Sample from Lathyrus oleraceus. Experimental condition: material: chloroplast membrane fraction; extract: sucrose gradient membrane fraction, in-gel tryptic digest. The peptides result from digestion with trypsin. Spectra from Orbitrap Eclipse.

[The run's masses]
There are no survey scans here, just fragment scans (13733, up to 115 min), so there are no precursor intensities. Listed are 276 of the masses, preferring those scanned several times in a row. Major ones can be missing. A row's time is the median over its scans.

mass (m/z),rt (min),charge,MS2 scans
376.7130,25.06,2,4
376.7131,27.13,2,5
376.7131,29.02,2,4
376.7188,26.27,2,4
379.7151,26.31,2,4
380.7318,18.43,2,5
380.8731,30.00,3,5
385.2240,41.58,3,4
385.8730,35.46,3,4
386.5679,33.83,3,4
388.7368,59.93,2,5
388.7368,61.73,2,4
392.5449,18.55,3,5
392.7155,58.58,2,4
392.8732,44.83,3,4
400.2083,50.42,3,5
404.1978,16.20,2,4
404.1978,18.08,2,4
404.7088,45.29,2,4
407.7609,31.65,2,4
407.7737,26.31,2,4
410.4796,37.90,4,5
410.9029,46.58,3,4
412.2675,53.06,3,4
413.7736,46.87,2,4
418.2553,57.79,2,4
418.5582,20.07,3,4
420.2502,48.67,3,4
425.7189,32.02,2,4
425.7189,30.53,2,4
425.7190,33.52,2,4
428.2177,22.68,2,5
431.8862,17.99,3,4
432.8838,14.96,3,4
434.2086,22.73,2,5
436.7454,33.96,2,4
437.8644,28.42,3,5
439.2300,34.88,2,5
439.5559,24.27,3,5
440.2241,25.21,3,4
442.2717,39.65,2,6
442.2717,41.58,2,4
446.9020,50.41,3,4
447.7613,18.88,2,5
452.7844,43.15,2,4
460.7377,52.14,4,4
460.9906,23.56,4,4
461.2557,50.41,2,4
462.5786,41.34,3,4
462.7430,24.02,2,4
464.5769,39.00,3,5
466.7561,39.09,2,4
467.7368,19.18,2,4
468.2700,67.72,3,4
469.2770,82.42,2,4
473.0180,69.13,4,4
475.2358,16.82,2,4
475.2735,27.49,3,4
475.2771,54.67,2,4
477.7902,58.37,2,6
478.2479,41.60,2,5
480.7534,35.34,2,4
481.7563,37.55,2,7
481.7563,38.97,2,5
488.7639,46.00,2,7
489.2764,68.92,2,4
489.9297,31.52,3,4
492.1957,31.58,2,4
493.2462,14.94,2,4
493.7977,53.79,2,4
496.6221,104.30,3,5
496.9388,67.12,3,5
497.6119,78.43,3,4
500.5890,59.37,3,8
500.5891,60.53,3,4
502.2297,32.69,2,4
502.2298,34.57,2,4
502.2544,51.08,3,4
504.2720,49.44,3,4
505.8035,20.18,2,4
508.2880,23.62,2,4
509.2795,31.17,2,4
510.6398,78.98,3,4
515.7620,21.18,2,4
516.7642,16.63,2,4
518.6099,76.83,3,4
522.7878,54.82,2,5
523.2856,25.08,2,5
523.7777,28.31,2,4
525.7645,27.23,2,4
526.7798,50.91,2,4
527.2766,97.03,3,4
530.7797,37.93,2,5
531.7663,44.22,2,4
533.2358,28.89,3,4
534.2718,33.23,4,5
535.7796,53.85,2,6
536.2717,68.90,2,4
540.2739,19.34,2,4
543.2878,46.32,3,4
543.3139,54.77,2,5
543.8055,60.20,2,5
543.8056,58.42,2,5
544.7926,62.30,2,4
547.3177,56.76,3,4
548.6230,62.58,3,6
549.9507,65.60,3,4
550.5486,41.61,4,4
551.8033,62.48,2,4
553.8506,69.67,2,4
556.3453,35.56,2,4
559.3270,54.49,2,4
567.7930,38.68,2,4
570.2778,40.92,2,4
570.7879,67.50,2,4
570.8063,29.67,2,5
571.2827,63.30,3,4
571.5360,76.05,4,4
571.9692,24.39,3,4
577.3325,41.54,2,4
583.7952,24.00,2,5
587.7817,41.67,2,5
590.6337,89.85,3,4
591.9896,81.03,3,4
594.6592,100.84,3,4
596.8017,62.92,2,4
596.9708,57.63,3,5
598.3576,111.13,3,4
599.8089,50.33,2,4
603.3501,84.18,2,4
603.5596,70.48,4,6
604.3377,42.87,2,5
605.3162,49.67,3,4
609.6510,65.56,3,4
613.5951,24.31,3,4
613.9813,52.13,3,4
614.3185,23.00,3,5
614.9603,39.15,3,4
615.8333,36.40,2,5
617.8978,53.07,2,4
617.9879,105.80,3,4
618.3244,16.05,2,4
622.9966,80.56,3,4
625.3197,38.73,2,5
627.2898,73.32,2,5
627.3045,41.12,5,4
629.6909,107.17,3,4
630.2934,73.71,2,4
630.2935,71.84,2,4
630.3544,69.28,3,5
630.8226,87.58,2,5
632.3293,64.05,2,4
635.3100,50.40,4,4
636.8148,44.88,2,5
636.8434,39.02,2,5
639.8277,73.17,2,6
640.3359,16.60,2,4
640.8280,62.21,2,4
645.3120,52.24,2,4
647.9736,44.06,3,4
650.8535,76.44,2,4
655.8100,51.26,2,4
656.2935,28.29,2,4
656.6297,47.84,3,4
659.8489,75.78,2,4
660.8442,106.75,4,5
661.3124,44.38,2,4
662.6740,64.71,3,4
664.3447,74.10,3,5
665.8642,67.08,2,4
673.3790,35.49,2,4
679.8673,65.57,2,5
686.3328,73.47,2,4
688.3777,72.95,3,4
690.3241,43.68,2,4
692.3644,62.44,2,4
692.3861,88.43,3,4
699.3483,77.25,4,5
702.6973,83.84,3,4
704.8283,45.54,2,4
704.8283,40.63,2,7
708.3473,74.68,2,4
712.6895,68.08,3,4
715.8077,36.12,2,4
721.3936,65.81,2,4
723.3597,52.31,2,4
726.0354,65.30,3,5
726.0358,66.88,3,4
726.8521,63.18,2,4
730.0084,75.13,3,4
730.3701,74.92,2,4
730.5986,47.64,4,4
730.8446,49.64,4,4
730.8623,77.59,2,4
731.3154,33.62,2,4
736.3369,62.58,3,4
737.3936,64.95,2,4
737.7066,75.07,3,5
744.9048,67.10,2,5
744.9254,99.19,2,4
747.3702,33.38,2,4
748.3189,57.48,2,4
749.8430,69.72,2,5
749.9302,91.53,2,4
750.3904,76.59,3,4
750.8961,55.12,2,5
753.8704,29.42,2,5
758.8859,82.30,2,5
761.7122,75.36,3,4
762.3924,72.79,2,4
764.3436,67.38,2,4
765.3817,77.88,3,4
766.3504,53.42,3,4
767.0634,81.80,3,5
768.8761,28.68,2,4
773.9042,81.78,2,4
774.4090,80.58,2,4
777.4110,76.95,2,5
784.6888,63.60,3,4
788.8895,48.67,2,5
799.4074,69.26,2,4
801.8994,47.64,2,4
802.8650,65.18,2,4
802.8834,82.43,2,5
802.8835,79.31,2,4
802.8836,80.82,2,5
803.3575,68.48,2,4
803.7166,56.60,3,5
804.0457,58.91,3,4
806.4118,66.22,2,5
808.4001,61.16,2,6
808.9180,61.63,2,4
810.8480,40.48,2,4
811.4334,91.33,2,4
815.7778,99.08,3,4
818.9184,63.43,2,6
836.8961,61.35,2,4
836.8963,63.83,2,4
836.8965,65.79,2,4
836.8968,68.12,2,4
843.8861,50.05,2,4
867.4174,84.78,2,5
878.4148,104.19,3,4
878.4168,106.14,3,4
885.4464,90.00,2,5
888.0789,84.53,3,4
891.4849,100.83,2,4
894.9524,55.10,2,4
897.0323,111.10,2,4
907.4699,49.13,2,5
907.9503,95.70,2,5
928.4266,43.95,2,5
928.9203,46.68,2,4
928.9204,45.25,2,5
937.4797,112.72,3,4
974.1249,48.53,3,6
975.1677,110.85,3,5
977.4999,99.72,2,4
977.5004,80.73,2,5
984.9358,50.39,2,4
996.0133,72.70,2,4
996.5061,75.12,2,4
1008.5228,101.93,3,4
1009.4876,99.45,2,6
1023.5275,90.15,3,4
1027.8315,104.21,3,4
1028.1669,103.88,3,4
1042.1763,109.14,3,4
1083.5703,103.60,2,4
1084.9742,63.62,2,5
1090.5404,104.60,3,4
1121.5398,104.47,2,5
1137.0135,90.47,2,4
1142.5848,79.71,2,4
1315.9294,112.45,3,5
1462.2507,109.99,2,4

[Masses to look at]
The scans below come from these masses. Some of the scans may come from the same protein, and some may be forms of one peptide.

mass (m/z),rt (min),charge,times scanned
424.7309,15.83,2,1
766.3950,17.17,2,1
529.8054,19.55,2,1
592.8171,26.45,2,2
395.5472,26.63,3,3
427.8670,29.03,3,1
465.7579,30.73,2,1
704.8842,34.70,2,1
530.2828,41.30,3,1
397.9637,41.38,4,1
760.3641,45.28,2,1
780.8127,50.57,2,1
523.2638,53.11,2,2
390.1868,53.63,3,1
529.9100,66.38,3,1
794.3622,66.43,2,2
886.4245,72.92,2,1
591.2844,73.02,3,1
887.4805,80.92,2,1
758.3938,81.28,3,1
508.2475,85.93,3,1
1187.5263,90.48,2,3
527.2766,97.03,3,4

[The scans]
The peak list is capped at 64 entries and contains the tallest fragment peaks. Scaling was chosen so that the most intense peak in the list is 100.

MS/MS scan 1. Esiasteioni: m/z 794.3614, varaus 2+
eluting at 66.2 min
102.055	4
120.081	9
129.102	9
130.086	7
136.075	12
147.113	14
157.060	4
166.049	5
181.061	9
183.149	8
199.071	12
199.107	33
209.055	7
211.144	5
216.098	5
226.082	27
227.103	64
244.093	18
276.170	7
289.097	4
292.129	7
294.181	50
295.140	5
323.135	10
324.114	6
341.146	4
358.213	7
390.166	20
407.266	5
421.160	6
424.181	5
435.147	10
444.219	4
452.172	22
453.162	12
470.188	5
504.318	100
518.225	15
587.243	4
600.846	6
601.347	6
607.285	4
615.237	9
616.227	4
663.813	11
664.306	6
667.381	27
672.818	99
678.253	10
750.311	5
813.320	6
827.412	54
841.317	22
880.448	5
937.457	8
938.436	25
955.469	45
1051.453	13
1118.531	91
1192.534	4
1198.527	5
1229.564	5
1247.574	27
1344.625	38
Ions assigned:
147.113	y1
294.181	y2
407.266	y3
504.318	y4
667.381	y5
827.412	y6
955.469	y7
1118.531	y8
1247.574	y9
1344.625	y10
672.818	y10²⁺
244.093	b2
341.146	b3
470.188	b4
129.102	y1-H2O
130.086	y1-NH3
276.170	y2-H2O
938.436	y7-NH3
1229.564	y9-H2O
663.813	y10-H2O²⁺
664.306	y10-NH3²⁺
226.082	b2-H2O
323.135	b3-H2O
453.162	b4-NH3
615.237	b5-H2O
616.227	b5-NH3
102.055	a1
216.098	a2
183.149	internal PI-CO
199.107	internal PE-CO
211.144	internal PI
227.103	internal PE
289.097	internal QC[+57.0215]
292.129	internal YQ
358.213	internal PIF
390.166	internal PEY
518.225	internal PEYQ
678.253	internal PEYQC[+57.0215]
841.317	internal PEYQC[+57.0215]Y
120.081	imm. F
136.075	imm. Y
Top candidate: ENPEYQC[+57.0215]YPIFK
P(correct): 99%

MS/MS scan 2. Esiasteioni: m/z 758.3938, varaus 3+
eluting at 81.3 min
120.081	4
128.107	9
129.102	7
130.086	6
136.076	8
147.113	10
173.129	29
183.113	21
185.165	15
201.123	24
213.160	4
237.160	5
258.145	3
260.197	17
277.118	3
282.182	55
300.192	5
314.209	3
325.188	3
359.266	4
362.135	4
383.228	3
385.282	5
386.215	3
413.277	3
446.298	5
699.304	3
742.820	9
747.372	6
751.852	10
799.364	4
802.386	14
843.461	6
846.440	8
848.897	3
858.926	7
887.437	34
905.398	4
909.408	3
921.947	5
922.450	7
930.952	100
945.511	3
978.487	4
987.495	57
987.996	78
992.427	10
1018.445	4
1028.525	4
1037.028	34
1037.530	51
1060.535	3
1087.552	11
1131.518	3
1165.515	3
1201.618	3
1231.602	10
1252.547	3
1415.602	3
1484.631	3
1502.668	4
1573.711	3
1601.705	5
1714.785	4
Ions assigned:
147.113	y1
260.197	y2
359.266	y3
446.298	y4
843.461	y7
1201.618	y10
802.386	y14²⁺
858.926	y15²⁺
887.437	y16²⁺
930.952	y17²⁺
987.495	y18²⁺
1037.028	y19²⁺
1087.552	y20²⁺
201.123	b2
300.192	b3
413.277	b4
129.102	y1-H2O
130.086	y1-NH3
921.947	y17-H2O²⁺
978.487	y18-H2O²⁺
1028.525	y19-NH3²⁺
183.113	b2-H2O
282.182	b3-H2O
173.129	a2
385.282	a4
185.165	internal VI-CO
213.160	internal VI
258.145	internal ISG
314.209	internal TVI
120.081	imm. F
136.076	imm. Y
922.450	y17-H2O²⁺ isotope
987.996	y18²⁺ isotope
1037.530	y19²⁺ isotope
Top candidate: VTVISGLTGEDRSDFSYSVIK
P(correct): 99%

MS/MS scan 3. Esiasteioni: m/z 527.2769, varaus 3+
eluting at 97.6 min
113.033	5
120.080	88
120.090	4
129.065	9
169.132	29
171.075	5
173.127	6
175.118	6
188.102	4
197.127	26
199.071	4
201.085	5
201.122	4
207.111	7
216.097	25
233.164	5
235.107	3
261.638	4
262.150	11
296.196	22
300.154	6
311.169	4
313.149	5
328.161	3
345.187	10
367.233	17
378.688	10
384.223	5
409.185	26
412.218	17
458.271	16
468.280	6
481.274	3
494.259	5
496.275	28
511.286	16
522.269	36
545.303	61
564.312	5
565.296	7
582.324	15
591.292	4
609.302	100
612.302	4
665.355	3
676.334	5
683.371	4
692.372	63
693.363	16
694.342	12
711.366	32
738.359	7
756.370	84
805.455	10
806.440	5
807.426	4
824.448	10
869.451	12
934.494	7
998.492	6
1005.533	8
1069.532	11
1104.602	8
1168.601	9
Ions assigned:
175.118	y1
262.150	y2
409.185	y3
522.269	y4
261.638	y4²⁺
609.302	y5
756.370	y6
378.688	y6²⁺
869.451	y7
998.492	y8
1069.532	y9
1168.601	y10
216.097	b2
313.149	b3
412.218	b4
511.286	b5
582.324	b6
711.366	b7
824.448	b8
345.187	y3-CH4SO
458.271	y4-CH4SO
545.303	y5-CH4SO
591.292	y5-H2O
692.372	y6-CH4SO
738.359	y6-H2O
805.455	y7-CH4SO
934.494	y8-CH4SO
1005.533	y9-CH4SO
1104.602	y10-CH4SO
199.071	b2-NH3
494.259	b5-NH3
564.312	b6-H2O
565.296	b6-NH3
694.342	b7-NH3
806.440	b8-H2O
807.426	b8-NH3
188.102	a2
384.223	a4
683.371	a7
169.132	internal PV-CO
173.127	internal SL-CO
197.127	internal PV
201.085	internal AE
201.122	internal SL
207.111	internal FS-CO
235.107	internal FS
296.196	internal PVV
300.154	internal VAE
311.169	internal NPV
367.233	internal PVVA
496.275	internal PVVAE
120.080	imm. F
Top candidate: TNPVVAEIFSLM[+15.9949]SR
P(correct): 99%

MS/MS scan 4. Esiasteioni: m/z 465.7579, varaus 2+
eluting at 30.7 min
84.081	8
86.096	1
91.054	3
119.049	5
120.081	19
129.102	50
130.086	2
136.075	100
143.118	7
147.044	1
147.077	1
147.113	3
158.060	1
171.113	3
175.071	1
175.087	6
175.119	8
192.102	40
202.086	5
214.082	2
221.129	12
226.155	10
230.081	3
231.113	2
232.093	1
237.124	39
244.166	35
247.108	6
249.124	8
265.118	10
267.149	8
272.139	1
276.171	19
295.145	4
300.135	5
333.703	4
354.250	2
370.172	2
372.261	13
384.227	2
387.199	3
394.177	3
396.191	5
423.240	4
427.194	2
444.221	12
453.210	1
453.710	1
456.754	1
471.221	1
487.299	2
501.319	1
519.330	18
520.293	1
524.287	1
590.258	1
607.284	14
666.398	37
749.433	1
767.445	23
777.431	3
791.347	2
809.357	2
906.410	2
Ions assigned:
147.113	y1
244.166	y2
372.261	y3
519.330	y4
666.398	y5
333.703	y5²⁺
767.445	y6
384.227	y6²⁺
265.118	b2
129.102	y1-H2O
130.086	y1-NH3
226.155	y2-H2O
354.250	y3-H2O
501.319	y4-H2O
749.433	y6-H2O
247.108	b2-H2O
394.177	b3-H2O
237.124	a2
456.754	precursor-H2O²⁺
221.129	internal TF-CO
231.113	internal TF-H2O
249.124	internal TF
267.149	internal FF-CO
276.171	internal FK
295.145	internal FF
396.191	internal TFF
423.240	internal FFK
520.293	internal FFKP
524.287	internal TFFK
84.081	imm. K-NH3
120.081	imm. F
136.075	imm. Y
Top candidate: YTFFKPK
P(correct): 99%

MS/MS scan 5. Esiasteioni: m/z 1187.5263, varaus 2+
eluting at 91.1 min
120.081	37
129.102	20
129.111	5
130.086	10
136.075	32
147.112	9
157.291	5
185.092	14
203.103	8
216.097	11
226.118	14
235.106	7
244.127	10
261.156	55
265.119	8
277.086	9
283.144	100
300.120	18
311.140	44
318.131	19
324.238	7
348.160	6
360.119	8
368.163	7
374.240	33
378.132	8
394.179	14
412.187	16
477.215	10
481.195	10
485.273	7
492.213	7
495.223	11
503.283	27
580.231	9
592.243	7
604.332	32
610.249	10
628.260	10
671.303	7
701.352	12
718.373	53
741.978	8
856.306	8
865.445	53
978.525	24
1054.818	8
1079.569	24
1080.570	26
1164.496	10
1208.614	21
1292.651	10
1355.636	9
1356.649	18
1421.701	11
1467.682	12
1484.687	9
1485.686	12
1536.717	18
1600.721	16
Ions assigned:
147.112	y1
261.156	y2
374.240	y3
503.283	y4
604.332	y5
718.373	y6
865.445	y7
978.525	y8
1079.569	y9
1208.614	y10
1355.636	y11
1484.687	y12
311.140	b2
412.187	b3
628.260	b5
129.102	y1-H2O
130.086	y1-NH3
244.127	y2-NH3
485.273	y4-H2O
701.352	y6-NH3
1467.682	y12-NH3
394.179	b3-H2O
495.223	b4-H2O
610.249	b5-H2O
283.144	a2
185.092	internal TT-H2O
203.103	internal TT
216.097	internal NT
265.119	internal YT
277.086	internal EM[+15.9949]
300.120	internal TTD-H2O
318.131	internal TTD
378.132	internal DFD
481.195	internal YTTD
120.081	imm. F
136.075	imm. Y
1080.570	y9 isotope
1485.686	y12 isotope
Top candidate: FYTTDFDEM[+15.9949]ETLFNTEINK
P(correct): 99%

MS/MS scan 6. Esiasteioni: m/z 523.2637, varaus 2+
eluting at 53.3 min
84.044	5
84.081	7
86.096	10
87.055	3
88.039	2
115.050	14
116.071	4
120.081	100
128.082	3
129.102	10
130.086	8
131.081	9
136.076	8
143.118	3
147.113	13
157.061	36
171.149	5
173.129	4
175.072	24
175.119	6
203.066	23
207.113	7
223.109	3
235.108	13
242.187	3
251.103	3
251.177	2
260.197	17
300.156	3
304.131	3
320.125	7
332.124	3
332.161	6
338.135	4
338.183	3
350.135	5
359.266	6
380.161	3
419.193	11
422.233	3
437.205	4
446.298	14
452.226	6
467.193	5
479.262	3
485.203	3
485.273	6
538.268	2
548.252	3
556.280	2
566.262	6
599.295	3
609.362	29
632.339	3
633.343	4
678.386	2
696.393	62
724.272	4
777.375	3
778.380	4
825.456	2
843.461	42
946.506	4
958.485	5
Relative to scan 2, the neutral mass is about 1227.65 Da lighter. Recurring here: that scan's y1, y2, y3, y4 and y7.
Ions assigned:
147.113	y1
260.197	y2
359.266	y3
446.298	y4
609.362	y5
696.393	y6
843.461	y7
422.233	y7²⁺
958.485	y8
203.066	b2
350.135	b3
129.102	y1-H2O
130.086	y1-NH3
242.187	y2-H2O
678.386	y6-H2O
825.456	y7-H2O
332.124	b3-H2O
175.072	a2
207.113	internal FS-CO
223.109	internal SY-CO
235.108	internal FS
251.103	internal SY
320.125	internal SYS-H2O
338.135	internal SYS
437.205	internal SYSV
485.203	internal FSYS
84.081	imm. K-NH3
86.096	imm. L/I
88.039	imm. D
120.081	imm. F
136.076	imm. Y
Top candidate: SDFSYSVIK
P(correct): 99%

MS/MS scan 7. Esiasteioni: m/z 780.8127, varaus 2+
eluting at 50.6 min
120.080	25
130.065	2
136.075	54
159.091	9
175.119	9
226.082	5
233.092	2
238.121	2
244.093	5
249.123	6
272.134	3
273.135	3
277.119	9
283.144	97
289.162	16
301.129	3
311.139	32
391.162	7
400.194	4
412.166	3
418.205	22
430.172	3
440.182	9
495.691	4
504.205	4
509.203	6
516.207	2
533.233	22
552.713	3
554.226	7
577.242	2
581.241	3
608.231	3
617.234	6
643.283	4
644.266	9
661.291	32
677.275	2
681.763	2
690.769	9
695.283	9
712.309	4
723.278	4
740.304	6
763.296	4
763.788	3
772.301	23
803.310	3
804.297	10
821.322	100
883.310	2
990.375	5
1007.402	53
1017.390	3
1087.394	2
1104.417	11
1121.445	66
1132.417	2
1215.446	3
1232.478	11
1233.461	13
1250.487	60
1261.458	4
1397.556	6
Ions assigned:
175.119	y1
289.162	y2
418.205	y3
533.233	y4
661.291	y5
821.322	y6
1007.402	y7
504.205	y7²⁺
1121.445	y8
1250.487	y9
1397.556	y10
311.139	b2
440.182	b3
554.226	b4
740.304	b5
272.134	y2-NH3
400.194	y3-H2O
516.207	y4-NH3
643.283	y5-H2O
644.266	y5-NH3
803.310	y6-H2O
804.297	y6-NH3
990.375	y7-NH3
495.691	y7-NH3²⁺
1104.417	y8-NH3
552.713	y8-NH3²⁺
1232.478	y9-H2O
1233.461	y9-NH3
617.234	y9-NH3²⁺
690.769	y10-NH3²⁺
723.278	b5-NH3
883.310	b6-NH3
283.144	a2
712.309	a5
772.301	precursor-NH3²⁺
226.082	internal EN-H2O
244.093	internal EN
249.123	internal FE-CO
273.135	internal NW-CO
277.119	internal FE
301.129	internal NW
391.162	internal FEN
430.172	internal ENW
577.242	internal FENW
120.080	imm. F
136.075	imm. Y
159.091	imm. W
Top candidate: YFENWC[+57.0215]QDENR
P(correct): 99%

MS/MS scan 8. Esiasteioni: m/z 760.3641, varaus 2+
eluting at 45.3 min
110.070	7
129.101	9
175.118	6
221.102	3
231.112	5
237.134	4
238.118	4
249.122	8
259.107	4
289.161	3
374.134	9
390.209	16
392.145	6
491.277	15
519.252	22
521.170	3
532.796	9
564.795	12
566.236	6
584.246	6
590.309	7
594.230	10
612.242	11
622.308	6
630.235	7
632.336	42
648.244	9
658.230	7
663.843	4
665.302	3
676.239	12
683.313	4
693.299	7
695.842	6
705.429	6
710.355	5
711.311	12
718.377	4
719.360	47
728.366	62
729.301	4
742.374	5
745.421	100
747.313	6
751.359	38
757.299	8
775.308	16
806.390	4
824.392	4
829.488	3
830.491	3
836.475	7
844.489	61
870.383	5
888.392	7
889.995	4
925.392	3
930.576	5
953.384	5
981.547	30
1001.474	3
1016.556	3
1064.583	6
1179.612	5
Ions assigned:
175.118	y1
289.161	y2
390.209	y3
519.252	y4
632.336	y5
745.421	y6
844.489	y7
981.547	y8
491.277	y8²⁺
564.795	y9²⁺
622.308	y10²⁺
695.842	y11²⁺
392.145	b3
676.239	b5
775.308	b6
888.392	b7
1001.474	b8
1064.583	y9-CH4SO
532.796	y9-CH4SO²⁺
1179.612	y10-CH4SO
590.309	y10-CH4SO²⁺
663.843	y11-CH4SO²⁺
259.107	b2-H2O
374.134	b3-H2O
521.170	b4-H2O
612.242	b5-CH4SO
658.230	b5-H2O
711.311	b6-CH4SO
757.299	b6-H2O
824.392	b7-CH4SO
870.383	b7-H2O
249.122	a2
648.244	a5
747.313	a6
728.366	precursor-CH4SO²⁺
751.359	precursor-H2O²⁺
237.134	internal HV
110.070	imm. H
Top candidate: EFDM[+15.9949]HVIIETNR
P(correct): 99%

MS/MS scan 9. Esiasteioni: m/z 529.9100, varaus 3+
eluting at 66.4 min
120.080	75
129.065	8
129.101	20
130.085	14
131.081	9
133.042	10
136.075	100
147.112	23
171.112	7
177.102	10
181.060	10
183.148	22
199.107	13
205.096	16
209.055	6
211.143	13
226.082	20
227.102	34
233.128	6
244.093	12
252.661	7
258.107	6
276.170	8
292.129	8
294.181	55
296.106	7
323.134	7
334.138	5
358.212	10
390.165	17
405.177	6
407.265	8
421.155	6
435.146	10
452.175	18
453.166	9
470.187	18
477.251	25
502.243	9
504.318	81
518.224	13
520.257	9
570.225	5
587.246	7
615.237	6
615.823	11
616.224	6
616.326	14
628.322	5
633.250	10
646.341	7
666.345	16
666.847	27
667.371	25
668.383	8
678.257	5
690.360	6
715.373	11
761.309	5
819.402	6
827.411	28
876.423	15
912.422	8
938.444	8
Same neutral mass as scan 1, in a different charge state and at about the same time. Recurring here: scan 1's b2, b4, y1, y2, y3, y4 and y6.
Ions assigned:
147.112	y1
294.181	y2
407.265	y3
504.318	y4
252.661	y4²⁺
827.411	y6
244.093	b2
470.187	b4
633.250	b5
761.309	b6
129.101	y1-H2O
130.085	y1-NH3
276.170	y2-H2O
938.444	y7-NH3
226.082	b2-H2O
323.134	b3-H2O
452.175	b4-H2O
453.166	b4-NH3
615.237	b5-H2O
616.224	b5-NH3
183.148	internal PI-CO
199.107	internal PE-CO
211.143	internal PI
227.102	internal PE
292.129	internal YQ
358.212	internal PIF
390.165	internal PEY
421.155	internal C[+57.0215]YP
518.224	internal PEYQ
678.257	internal PEYQC[+57.0215]
120.080	imm. F
133.042	imm. C(cam)
136.075	imm. Y
Top candidate: ENPEYQC[+57.0215]YPIFK
P(correct): 99%

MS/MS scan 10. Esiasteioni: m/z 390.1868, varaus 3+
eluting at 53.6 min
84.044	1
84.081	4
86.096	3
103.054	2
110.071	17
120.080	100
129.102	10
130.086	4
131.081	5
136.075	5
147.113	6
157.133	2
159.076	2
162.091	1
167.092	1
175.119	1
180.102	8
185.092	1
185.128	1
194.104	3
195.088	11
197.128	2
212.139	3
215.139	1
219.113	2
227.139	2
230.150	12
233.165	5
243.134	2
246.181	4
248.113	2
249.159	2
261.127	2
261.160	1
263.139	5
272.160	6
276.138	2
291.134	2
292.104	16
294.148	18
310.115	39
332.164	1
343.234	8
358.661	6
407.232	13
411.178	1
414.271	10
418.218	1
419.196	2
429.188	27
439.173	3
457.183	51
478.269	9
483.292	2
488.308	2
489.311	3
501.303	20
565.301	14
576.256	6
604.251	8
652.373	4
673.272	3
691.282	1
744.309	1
Ions assigned:
147.113	y1
294.148	y2
407.232	y3
478.269	y4
565.301	y5
195.088	b2
310.115	b3
457.183	b4
604.251	b5
691.282	b6
129.102	y1-H2O
130.086	y1-NH3
230.150	y2-CH4SO
276.138	y2-H2O
343.234	y3-CH4SO
414.271	y4-CH4SO
501.303	y5-CH4SO
292.104	b3-H2O
439.173	b4-H2O
673.272	b6-H2O
744.309	b7-H2O
167.092	a2
429.188	a4
576.256	a5
131.081	internal SA-CO
157.133	internal AL-CO
159.076	internal SA
185.128	internal AL
261.127	internal LM[+15.9949]
272.160	internal SAL
332.164	internal ALM[+15.9949]
419.196	internal SALM[+15.9949]
84.081	imm. K-NH3
86.096	imm. L/I
110.071	imm. H
120.080	imm. F
Top candidate: HGDFFSALM[+15.9949]K
P(correct): 99%

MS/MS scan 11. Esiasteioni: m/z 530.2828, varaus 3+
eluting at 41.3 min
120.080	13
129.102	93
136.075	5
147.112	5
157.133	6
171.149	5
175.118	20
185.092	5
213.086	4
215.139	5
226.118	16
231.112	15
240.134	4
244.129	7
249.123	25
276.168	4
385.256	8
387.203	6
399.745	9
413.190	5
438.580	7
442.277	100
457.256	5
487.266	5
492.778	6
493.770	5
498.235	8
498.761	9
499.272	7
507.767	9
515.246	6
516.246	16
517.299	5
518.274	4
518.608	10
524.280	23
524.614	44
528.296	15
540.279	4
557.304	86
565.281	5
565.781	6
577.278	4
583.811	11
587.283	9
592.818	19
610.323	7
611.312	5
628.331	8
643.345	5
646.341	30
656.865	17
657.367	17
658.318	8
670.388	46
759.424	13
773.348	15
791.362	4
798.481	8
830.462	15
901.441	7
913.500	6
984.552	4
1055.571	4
Ions assigned:
175.118	y1
385.256	y3
442.277	y4
557.304	y5
670.388	y6
798.481	y7
399.745	y7²⁺
457.256	y8²⁺
984.552	y9
492.778	y9²⁺
528.296	y10²⁺
592.818	y11²⁺
656.865	y12²⁺
487.266	y13³⁺
791.362	b7
540.279	y5-NH3
583.811	y11-H2O²⁺
387.203	b3-H2O
516.246	b4-H2O
587.283	b5-H2O
658.318	b6-H2O
773.348	b7-H2O
901.441	b8-H2O
507.767	b9-H2O²⁺
565.281	b10-H2O²⁺
249.123	a2
524.280	precursor-H2O³⁺
244.129	internal DK
276.168	internal FK
120.080	imm. F
524.614	precursor-H2O³⁺ isotope
565.781	b10-H2O²⁺ isotope
657.367	y12²⁺ isotope
Top candidate: EFKEAADKLDGPLR
P(correct): 99%

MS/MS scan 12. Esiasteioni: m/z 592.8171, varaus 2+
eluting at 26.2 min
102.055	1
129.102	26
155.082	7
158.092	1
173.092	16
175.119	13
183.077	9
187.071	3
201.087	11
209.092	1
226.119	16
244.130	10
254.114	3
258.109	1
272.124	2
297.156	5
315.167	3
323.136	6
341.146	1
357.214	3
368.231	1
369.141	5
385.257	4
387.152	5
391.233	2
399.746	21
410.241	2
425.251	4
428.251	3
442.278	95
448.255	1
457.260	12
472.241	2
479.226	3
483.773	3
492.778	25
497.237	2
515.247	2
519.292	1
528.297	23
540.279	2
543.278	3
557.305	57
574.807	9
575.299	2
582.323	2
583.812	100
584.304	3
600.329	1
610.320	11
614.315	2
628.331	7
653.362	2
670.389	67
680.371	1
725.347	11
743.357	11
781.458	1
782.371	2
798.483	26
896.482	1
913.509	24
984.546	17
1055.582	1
Relative to scan 11, this peptide measures about 404.21 Da lighter. Shared peaks include that scan's y5, y6, y7, y7²⁺, y8²⁺, y9, y9²⁺ and y10²⁺. Moved by the same mass: that scan's b7 to 387.152 (b4 here).
Ions assigned:
175.119	y1
385.257	y3
442.278	y4
557.305	y5
670.389	y6
798.483	y7
399.746	y7²⁺
913.509	y8
457.260	y8²⁺
984.546	y9
492.778	y9²⁺
1055.582	y10
528.297	y10²⁺
201.087	b2
272.124	b3
387.152	b4
515.247	b5
628.331	b6
743.357	b7
158.092	y1-NH3
368.231	y3-NH3
425.251	y4-NH3
540.279	y5-NH3
653.362	y6-NH3
781.458	y7-NH3
391.233	y7-NH3²⁺
896.482	y8-NH3
448.255	y8-H2O²⁺
483.773	y9-H2O²⁺
519.292	y10-H2O²⁺
183.077	b2-H2O
254.114	b3-H2O
369.141	b4-H2O
497.237	b5-H2O
610.320	b6-H2O
725.347	b7-H2O
782.371	b8-H2O
102.055	a1
173.092	a2
244.130	a3
583.812	precursor-H2O²⁺
584.304	precursor-NH3²⁺
155.082	internal GP
187.071	internal AD
258.109	internal AAD
315.167	internal ADK
357.214	internal DKL
428.251	internal ADKL
472.241	internal DKLD
Top candidate: EAADKLDGPLR
P(correct): 99%

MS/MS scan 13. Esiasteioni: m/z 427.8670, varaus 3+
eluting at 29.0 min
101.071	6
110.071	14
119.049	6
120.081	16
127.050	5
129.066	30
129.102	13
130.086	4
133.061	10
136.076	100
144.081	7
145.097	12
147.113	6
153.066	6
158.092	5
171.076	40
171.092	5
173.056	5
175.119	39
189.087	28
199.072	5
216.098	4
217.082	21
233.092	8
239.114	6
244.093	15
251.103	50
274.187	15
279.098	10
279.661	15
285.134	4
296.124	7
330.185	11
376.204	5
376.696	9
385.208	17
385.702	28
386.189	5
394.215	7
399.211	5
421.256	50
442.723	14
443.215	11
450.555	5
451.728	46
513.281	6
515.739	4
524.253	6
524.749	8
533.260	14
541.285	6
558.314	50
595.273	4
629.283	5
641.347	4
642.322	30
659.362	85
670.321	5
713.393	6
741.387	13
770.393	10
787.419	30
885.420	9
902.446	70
Ions assigned:
175.119	y1
274.187	y2
421.256	y3
558.314	y4
279.661	y4²⁺
659.362	y5
330.185	y5²⁺
787.419	y6
394.215	y6²⁺
902.446	y7
451.728	y7²⁺
533.260	y8²⁺
217.082	b2
158.092	y1-NH3
541.285	y4-NH3
641.347	y5-H2O
770.393	y6-NH3
385.208	y6-H2O²⁺
385.702	y6-NH3²⁺
885.420	y7-NH3
442.723	y7-H2O²⁺
443.215	y7-NH3²⁺
524.253	y8-H2O²⁺
524.749	y8-NH3²⁺
199.072	b2-H2O
189.087	a2
216.098	internal N[+0.9840]Q-CO
239.114	internal TH
244.093	internal N[+0.9840]Q
251.103	internal DY-CO
279.098	internal DY
285.134	internal HF
101.071	imm. Q
110.071	imm. H
120.081	imm. F
136.076	imm. Y
Top candidate: TDYN[+0.9840]QTHFVR
P(correct): 99%

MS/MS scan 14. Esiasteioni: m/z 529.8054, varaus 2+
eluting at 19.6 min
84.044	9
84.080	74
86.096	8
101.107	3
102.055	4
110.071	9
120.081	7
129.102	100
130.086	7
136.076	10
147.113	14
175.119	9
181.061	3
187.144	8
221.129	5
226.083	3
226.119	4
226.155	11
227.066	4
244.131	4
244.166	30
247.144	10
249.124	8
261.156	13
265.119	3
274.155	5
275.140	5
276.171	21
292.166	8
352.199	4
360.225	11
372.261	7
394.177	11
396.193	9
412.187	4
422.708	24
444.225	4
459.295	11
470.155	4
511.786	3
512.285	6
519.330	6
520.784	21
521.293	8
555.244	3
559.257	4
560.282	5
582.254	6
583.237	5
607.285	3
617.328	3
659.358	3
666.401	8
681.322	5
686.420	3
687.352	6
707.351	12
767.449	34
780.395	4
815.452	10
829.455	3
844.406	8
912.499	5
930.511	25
Against scan 4, this peptide measures about 128.09 Da heavier. Recurring here: that scan's y1, y2, y3, y4, y5 and y6.
Ions assigned:
147.113	y1
244.166	y2
372.261	y3
519.330	y4
666.401	y5
767.449	y6
930.511	y7
292.166	b2
687.352	b5
815.452	b6
912.499	b7
129.102	y1-H2O
130.086	y1-NH3
226.155	y2-H2O
274.155	b2-H2O
275.140	b2-NH3
101.107	a1
659.358	a5
521.293	precursor-NH3²⁺
394.177	internal YTF-H2O
396.193	internal TFF
412.187	internal YTF
559.257	internal YTFF
84.080	imm. K-NH3
120.081	imm. F
136.076	imm. Y
Top candidate: KYTFFKPK
P(correct): 99%

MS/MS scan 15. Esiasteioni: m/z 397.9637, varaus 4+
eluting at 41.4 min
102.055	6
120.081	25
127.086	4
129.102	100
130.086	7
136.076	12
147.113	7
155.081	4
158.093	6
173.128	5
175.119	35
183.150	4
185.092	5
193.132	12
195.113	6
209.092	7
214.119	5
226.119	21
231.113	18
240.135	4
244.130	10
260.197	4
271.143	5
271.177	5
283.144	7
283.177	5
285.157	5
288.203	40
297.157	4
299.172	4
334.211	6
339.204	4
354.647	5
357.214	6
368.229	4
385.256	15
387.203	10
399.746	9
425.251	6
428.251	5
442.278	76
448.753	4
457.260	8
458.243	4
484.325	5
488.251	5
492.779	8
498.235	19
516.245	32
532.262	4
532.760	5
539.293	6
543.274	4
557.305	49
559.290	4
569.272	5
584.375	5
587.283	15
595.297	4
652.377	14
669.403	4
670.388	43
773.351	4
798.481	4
The same neutral mass as scan 11, in a different charge state and at about the same time. Shared peaks include that scan's y3, y4, y5, y6, y7, y7²⁺, y8²⁺ and y9²⁺.
Ions assigned:
175.119	y1
288.203	y2
385.256	y3
193.132	y3²⁺
442.278	y4
557.305	y5
670.388	y6
798.481	y7
399.746	y7²⁺
457.260	y8²⁺
492.779	y9²⁺
158.093	y1-NH3
271.177	y2-NH3
368.229	y3-NH3
425.251	y4-NH3
539.293	y5-H2O
652.377	y6-H2O
387.203	b3-H2O
516.245	b4-H2O
587.283	b5-H2O
773.351	b7-H2O
102.055	a1
127.086	internal GP-CO
155.081	internal GP
244.130	internal DK
357.214	internal DKL
428.251	internal ADKL
120.081	imm. F
Top candidate: EFKEAADKLDGPLR
P(correct): 99%

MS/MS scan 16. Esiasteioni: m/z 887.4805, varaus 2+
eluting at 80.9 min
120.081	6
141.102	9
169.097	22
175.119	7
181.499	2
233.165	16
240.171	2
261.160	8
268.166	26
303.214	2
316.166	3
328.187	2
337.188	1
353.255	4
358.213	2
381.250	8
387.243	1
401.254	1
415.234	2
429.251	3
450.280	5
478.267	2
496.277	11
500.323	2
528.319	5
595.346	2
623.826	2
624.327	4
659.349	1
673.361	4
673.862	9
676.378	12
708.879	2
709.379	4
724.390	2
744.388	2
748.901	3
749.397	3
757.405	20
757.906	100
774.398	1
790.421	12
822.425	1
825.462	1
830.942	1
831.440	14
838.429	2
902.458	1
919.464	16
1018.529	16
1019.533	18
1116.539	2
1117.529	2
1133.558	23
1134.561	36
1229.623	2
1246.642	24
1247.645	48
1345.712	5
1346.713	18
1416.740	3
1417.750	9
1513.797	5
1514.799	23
Ions assigned:
175.119	y1
303.214	y2
450.280	y3
676.378	y5
790.421	y6
919.464	y7
1018.529	y8
1133.558	y9
1246.642	y10
623.826	y10²⁺
1345.712	y11
673.361	y11²⁺
1416.740	y12
708.879	y12²⁺
1513.797	y13
757.405	y13²⁺
830.942	y14²⁺
261.160	b2
358.213	b3
429.251	b4
528.319	b5
659.349	y5-NH3
1116.539	y9-NH3
1229.623	y10-NH3
822.425	y14-NH3²⁺
233.165	a2
401.254	a4
500.323	a5
268.166	internal PAV
316.166	internal FPA
328.187	internal VLD
381.250	internal PAVL
415.234	internal FPAV
496.277	internal PAVLD
595.346	internal PAVLDV
120.081	imm. F
1019.533	y8 isotope
Top candidate: IFPAVLDVENPEFKR
P(correct): 99%

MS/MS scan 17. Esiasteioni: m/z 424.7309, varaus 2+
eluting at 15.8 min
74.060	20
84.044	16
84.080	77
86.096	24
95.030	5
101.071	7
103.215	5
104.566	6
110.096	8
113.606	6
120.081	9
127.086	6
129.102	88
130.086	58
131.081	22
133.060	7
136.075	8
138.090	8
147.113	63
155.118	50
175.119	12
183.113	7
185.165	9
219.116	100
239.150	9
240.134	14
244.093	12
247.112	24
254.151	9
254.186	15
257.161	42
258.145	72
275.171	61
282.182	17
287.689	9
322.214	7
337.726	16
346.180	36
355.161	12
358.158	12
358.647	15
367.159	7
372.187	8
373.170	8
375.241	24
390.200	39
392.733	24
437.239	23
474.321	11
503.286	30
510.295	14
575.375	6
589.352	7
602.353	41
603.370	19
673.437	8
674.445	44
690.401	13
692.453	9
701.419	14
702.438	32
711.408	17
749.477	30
Ions assigned:
147.113	y1
275.171	y2
390.200	y3
503.286	y4
602.353	y5
701.419	y6
247.112	b2
346.180	b3
129.102	y1-H2O
130.086	y1-NH3
257.161	y2-H2O
258.145	y2-NH3
372.187	y3-H2O
373.170	y3-NH3
183.113	b2-CH4SO
282.182	b3-CH4SO
510.295	b5-CH4SO
219.116	a2
392.733	precursor-CH4SO²⁺
84.044	imm. Q-NH3
84.080	imm. K-NH3
86.096	imm. L/I
101.071	imm. Q
Top candidate: M[+15.9949]VVIN[+0.9840]QK
P(correct): 99%

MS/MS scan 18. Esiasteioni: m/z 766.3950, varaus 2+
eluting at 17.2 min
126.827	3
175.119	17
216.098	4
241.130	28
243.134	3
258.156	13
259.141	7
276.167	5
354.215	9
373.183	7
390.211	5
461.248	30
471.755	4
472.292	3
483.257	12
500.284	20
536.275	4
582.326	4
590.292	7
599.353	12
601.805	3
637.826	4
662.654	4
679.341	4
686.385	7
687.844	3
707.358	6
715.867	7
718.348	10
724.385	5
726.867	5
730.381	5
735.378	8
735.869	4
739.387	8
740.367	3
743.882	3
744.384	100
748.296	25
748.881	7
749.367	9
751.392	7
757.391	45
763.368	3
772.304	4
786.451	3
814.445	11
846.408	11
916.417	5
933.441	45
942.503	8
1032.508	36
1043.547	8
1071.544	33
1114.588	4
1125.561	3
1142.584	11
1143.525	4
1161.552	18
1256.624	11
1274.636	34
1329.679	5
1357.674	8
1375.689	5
Ions assigned:
175.119	y1
276.167	y2
390.211	y3
461.248	y4
590.292	y5
718.348	y6
846.408	y7
933.441	y8
1032.508	y9
1161.552	y10
1274.636	y11
637.826	y11²⁺
715.867	y12²⁺
258.156	b2
500.284	b4
599.353	b5
686.385	b6
814.445	b7
942.503	b8
471.755	b8²⁺
1071.544	b9
536.275	b9²⁺
1142.584	b10
1256.624	b11
1357.674	b12
679.341	b12²⁺
259.141	y2-NH3
373.183	y3-NH3
916.417	y8-NH3
707.358	y12-NH3²⁺
241.130	b2-NH3
354.215	b3-NH3
483.257	b4-NH3
582.326	b5-NH3
1125.561	b10-NH3
472.292	a4
786.451	a7
1043.547	a9
1114.588	a10
1329.679	a12
757.391	precursor-H2O²⁺
216.098	internal SQ
243.134	internal LE
Top candidate: TRLEVSQQEANTR
P(correct): 99%

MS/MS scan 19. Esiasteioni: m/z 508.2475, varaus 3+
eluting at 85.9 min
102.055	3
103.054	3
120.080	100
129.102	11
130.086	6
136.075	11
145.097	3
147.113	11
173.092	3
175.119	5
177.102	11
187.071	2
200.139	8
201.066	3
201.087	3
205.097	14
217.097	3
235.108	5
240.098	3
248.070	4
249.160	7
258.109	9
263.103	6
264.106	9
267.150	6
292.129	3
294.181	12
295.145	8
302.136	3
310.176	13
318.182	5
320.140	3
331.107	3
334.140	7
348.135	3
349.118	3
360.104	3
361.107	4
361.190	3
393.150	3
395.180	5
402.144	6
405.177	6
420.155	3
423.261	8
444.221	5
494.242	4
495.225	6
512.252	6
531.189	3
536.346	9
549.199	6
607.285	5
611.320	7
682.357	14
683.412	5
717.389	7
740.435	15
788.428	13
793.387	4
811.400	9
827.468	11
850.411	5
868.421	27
Ions assigned:
147.113	y1
310.176	y2
423.261	y3
536.346	y4
683.412	y5
740.435	y6
827.468	y7
248.070	b2
349.118	b3
420.155	b4
549.199	b5
129.102	y1-H2O
130.086	y1-NH3
331.107	b3-H2O
402.144	b4-H2O
531.189	b5-H2O
145.097	internal TA-CO
173.092	internal TA
177.102	internal GF-CO
201.087	internal AE
205.097	internal GF
217.097	internal FS-H2O
235.108	internal FS
292.129	internal FSG
302.136	internal TAE
318.182	internal GFL
102.055	imm. E
120.080	imm. F
136.075	imm. Y
Top candidate: SC[+57.0215]TAEFSGFLLYK
P(correct): 99%

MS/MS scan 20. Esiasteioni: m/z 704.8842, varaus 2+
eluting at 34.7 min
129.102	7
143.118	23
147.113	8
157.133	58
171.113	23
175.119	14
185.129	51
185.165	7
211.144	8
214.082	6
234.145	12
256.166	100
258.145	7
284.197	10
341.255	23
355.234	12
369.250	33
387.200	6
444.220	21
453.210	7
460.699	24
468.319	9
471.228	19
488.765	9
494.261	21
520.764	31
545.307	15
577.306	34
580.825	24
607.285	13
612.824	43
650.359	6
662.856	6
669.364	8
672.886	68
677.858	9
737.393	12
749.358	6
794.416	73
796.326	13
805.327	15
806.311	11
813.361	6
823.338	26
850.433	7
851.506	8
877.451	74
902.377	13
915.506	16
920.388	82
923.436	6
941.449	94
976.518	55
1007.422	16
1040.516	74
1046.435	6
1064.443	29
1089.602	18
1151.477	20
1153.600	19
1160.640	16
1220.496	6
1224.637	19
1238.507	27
Ions assigned:
147.113	y1
234.145	y2
494.261	y4
650.359	y5
737.393	y6
794.416	y7
941.449	y8
471.228	y8²⁺
1040.516	y9
520.764	y9²⁺
1153.600	y10
577.306	y10²⁺
1224.637	y11
612.824	y11²⁺
669.364	y12²⁺
185.129	b2
256.166	b3
369.250	b4
468.319	b5
915.506	b9
129.102	y1-H2O
877.451	y8-CH4SO
923.436	y8-H2O
976.518	y9-CH4SO
488.765	y9-CH4SO²⁺
1089.602	y10-CH4SO
545.307	y10-CH4SO²⁺
1160.640	y11-CH4SO
580.825	y11-CH4SO²⁺
851.506	b9-CH4SO
157.133	a2
341.255	a4
672.886	precursor-CH4SO²⁺
284.197	internal ALV
Top candidate: ALALVM[+15.9949]GSRPYSK
P(correct): 99%

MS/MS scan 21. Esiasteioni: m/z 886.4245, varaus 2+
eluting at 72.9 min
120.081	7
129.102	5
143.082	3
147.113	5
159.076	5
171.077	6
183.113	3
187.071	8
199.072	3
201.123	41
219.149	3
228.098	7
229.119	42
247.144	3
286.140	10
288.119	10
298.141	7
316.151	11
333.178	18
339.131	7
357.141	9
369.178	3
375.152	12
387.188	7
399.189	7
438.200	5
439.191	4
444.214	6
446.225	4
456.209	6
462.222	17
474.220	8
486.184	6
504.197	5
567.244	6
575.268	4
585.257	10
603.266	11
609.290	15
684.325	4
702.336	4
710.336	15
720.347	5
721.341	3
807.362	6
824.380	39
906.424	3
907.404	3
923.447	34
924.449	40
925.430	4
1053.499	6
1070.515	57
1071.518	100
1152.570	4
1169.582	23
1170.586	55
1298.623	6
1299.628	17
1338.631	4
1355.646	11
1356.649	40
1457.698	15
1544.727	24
Ions assigned:
147.113	y1
333.178	y3
462.222	y4
609.290	y5
710.336	y6
824.380	y7
923.447	y8
1070.515	y9
1169.582	y10
1298.623	y11
1355.646	y12
229.119	b2
316.151	b3
474.220	b5
603.266	b6
702.336	b7
129.102	y1-H2O
444.214	y4-H2O
906.424	y8-NH3
1053.499	y9-NH3
1152.570	y10-NH3
1338.631	y12-NH3
298.141	b3-H2O
399.189	b4-H2O
456.209	b5-H2O
585.257	b6-H2O
684.325	b7-H2O
201.123	a2
446.225	a5
575.268	a6
159.076	internal TG
187.071	internal GE
219.149	internal VF-CO
247.144	internal VF
286.140	internal GEV
288.119	internal TGE
375.152	internal ESTG
387.188	internal TGEV
120.081	imm. F
Top candidate: VESTGEVFVNTFEGEK
P(correct): 99%

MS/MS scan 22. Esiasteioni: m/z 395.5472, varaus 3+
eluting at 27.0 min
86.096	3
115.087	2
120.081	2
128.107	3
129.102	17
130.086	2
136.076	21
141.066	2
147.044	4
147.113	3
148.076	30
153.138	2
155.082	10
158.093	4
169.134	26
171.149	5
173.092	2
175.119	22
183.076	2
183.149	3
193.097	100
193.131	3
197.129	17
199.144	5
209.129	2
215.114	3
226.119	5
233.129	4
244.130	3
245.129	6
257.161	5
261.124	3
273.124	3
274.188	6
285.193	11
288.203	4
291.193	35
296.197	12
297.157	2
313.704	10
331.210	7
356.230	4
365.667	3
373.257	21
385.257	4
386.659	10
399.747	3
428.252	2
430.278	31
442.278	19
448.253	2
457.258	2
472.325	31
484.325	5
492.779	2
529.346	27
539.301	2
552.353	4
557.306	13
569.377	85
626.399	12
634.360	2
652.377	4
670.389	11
Same neutral mass as scan 12, at another charge. The peaks in common include that scan's y1, y3, y4, y5, y6, y7²⁺, y8²⁺ and y9²⁺.
Ions assigned:
175.119	y1
288.203	y2
385.257	y3
193.131	y3²⁺
442.278	y4
557.306	y5
670.389	y6
399.747	y7²⁺
457.258	y8²⁺
492.779	y9²⁺
158.093	y1-NH3
652.377	y6-H2O
448.253	y8-H2O²⁺
183.076	b2-H2O
173.092	a2
244.130	a3
86.096	imm. L/I
Top candidate: EAADKLDGPLR
P(correct): 90%

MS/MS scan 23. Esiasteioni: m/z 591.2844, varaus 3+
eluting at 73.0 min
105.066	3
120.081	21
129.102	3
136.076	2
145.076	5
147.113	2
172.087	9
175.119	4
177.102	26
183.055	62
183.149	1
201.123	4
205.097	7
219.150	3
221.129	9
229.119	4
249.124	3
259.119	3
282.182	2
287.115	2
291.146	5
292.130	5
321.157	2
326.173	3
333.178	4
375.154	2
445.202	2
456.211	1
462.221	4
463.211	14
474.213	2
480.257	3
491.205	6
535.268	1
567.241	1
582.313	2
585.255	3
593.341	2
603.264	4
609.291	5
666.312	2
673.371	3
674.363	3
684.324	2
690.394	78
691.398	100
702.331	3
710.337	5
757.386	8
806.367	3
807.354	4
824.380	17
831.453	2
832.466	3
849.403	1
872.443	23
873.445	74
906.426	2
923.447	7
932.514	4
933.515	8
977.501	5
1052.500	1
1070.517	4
The same neutral mass as scan 21, at another charge and at about the same time. Shared peaks include scan 21's y1, y3, y4, y5, y6, y7, y8 and y9.
Ions assigned:
147.113	y1
333.178	y3
462.221	y4
609.291	y5
710.337	y6
824.380	y7
923.447	y8
1070.517	y9
229.119	b2
603.264	b6
702.331	b7
849.403	b8
129.102	y1-H2O
806.367	y7-H2O
807.354	y7-NH3
906.426	y8-NH3
1052.500	y9-H2O
456.211	b5-H2O
585.255	b6-H2O
684.324	b7-H2O
201.123	a2
120.081	imm. F
Top candidate: VESTGEVFVNTFEGEK
P(correct): 99%

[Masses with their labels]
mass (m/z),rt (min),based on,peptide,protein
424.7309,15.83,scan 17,M[+15.9949]VVIN[+0.9840]QK,magnesium-protoporphyrin IX monomethyl ester (oxidative) cyclase (A0A9D4XUV2)
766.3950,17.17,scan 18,TRLEVSQQEANTR,peptidylprolyl isomerase (A0A9D4ZTX9)
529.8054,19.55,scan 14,KYTFFKPK,magnesium-protoporphyrin IX monomethyl ester (oxidative) cyclase (A0A9D4XUV2)
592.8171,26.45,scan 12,EAADKLDGPLR,magnesium-protoporphyrin IX monomethyl ester (oxidative) cyclase (A0A9D4XUV2)
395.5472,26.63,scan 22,EAADKLDGPLR,magnesium-protoporphyrin IX monomethyl ester (oxidative) cyclase (A0A9D4XUV2)
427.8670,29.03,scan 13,TDYN[+0.9840]QTHFVR,magnesium-protoporphyrin IX monomethyl ester (oxidative) cyclase (A0A9D4XUV2)
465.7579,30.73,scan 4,YTFFKPK,magnesium-protoporphyrin IX monomethyl ester (oxidative) cyclase (A0A9D4XUV2)
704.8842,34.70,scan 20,ALALVM[+15.9949]GSRPYSK,peptidylprolyl isomerase (A0A9D4ZTX9)
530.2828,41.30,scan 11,EFKEAADKLDGPLR,magnesium-protoporphyrin IX monomethyl ester (oxidative) cyclase (A0A9D4XUV2)
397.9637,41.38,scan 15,EFKEAADKLDGPLR,magnesium-protoporphyrin IX monomethyl ester (oxidative) cyclase (A0A9D4XUV2)
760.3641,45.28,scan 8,EFDM[+15.9949]HVIIETNR,magnesium-protoporphyrin IX monomethyl ester (oxidative) cyclase (A0A9D4XUV2)
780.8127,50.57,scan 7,YFENWC[+57.0215]QDENR,magnesium-protoporphyrin IX monomethyl ester (oxidative) cyclase (A0A9D4XUV2)
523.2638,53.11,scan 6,SDFSYSVIK,YdbS-like PH domain-containing protein (A0A9D4YDE2)
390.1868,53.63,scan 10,HGDFFSALM[+15.9949]K,magnesium-protoporphyrin IX monomethyl ester (oxidative) cyclase (A0A9D4XUV2)
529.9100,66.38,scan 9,ENPEYQC[+57.0215]YPIFK,magnesium-protoporphyrin IX monomethyl ester (oxidative) cyclase (A0A9D4XUV2)
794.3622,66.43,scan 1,ENPEYQC[+57.0215]YPIFK,magnesium-protoporphyrin IX monomethyl ester (oxidative) cyclase (A0A9D4XUV2)
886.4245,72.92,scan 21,VESTGEVFVNTFEGEK,peptidylprolyl isomerase (A0A9D4ZTX9)
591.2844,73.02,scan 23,VESTGEVFVNTFEGEK,peptidylprolyl isomerase (A0A9D4ZTX9)
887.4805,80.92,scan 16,IFPAVLDVENPEFKR,magnesium-protoporphyrin IX monomethyl ester (oxidative) cyclase (A0A9D4XUV2)
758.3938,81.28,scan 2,VTVISGLTGEDRSDFSYSVIK,YdbS-like PH domain-containing protein (A0A9D4YDE2)
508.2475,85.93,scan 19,SC[+57.0215]TAEFSGFLLYK,magnesium-protoporphyrin IX monomethyl ester (oxidative) cyclase (A0A9D4XUV2)
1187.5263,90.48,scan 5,FYTTDFDEM[+15.9949]ETLFNTEINK,magnesium-protoporphyrin IX monomethyl ester (oxidative) cyclase (A0A9D4XUV2)
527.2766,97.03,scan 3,TNPVVAEIFSLM[+15.9949]SR,magnesium-protoporphyrin IX monomethyl ester (oxidative) cyclase (A0A9D4XUV2)

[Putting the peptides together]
- Scans 1, 3, 4, 5, 7, 8, 9, 10, 11, 12, 13, 14, 15, 16, 17, 19 and 22: 14 peptides of magnesium-protoporphyrin IX monomethyl ester (oxidative) cyclase (KIW84_032779, A0A9D4XUV2). These scans cover residues 65-83, 99-108, 111-124, 134-146, 155-168, 198-205, 231-263, 309-320, 325-339 and 344-350 of its 404 residues.
- Scans 2 and 6: 2 peptides of YdbS-like PH domain-containing protein (KIW84_023603, A0A9D4YDE2). These scans cover residues 124-144 of its 205 residues.
- Scans 18, 20, 21 and 23: 3 peptides of peptidylprolyl isomerase (KIW84_070097, A0A9D4ZTX9). These scans cover residues 112-124, 165-180 and 182-194 of its 256 residues.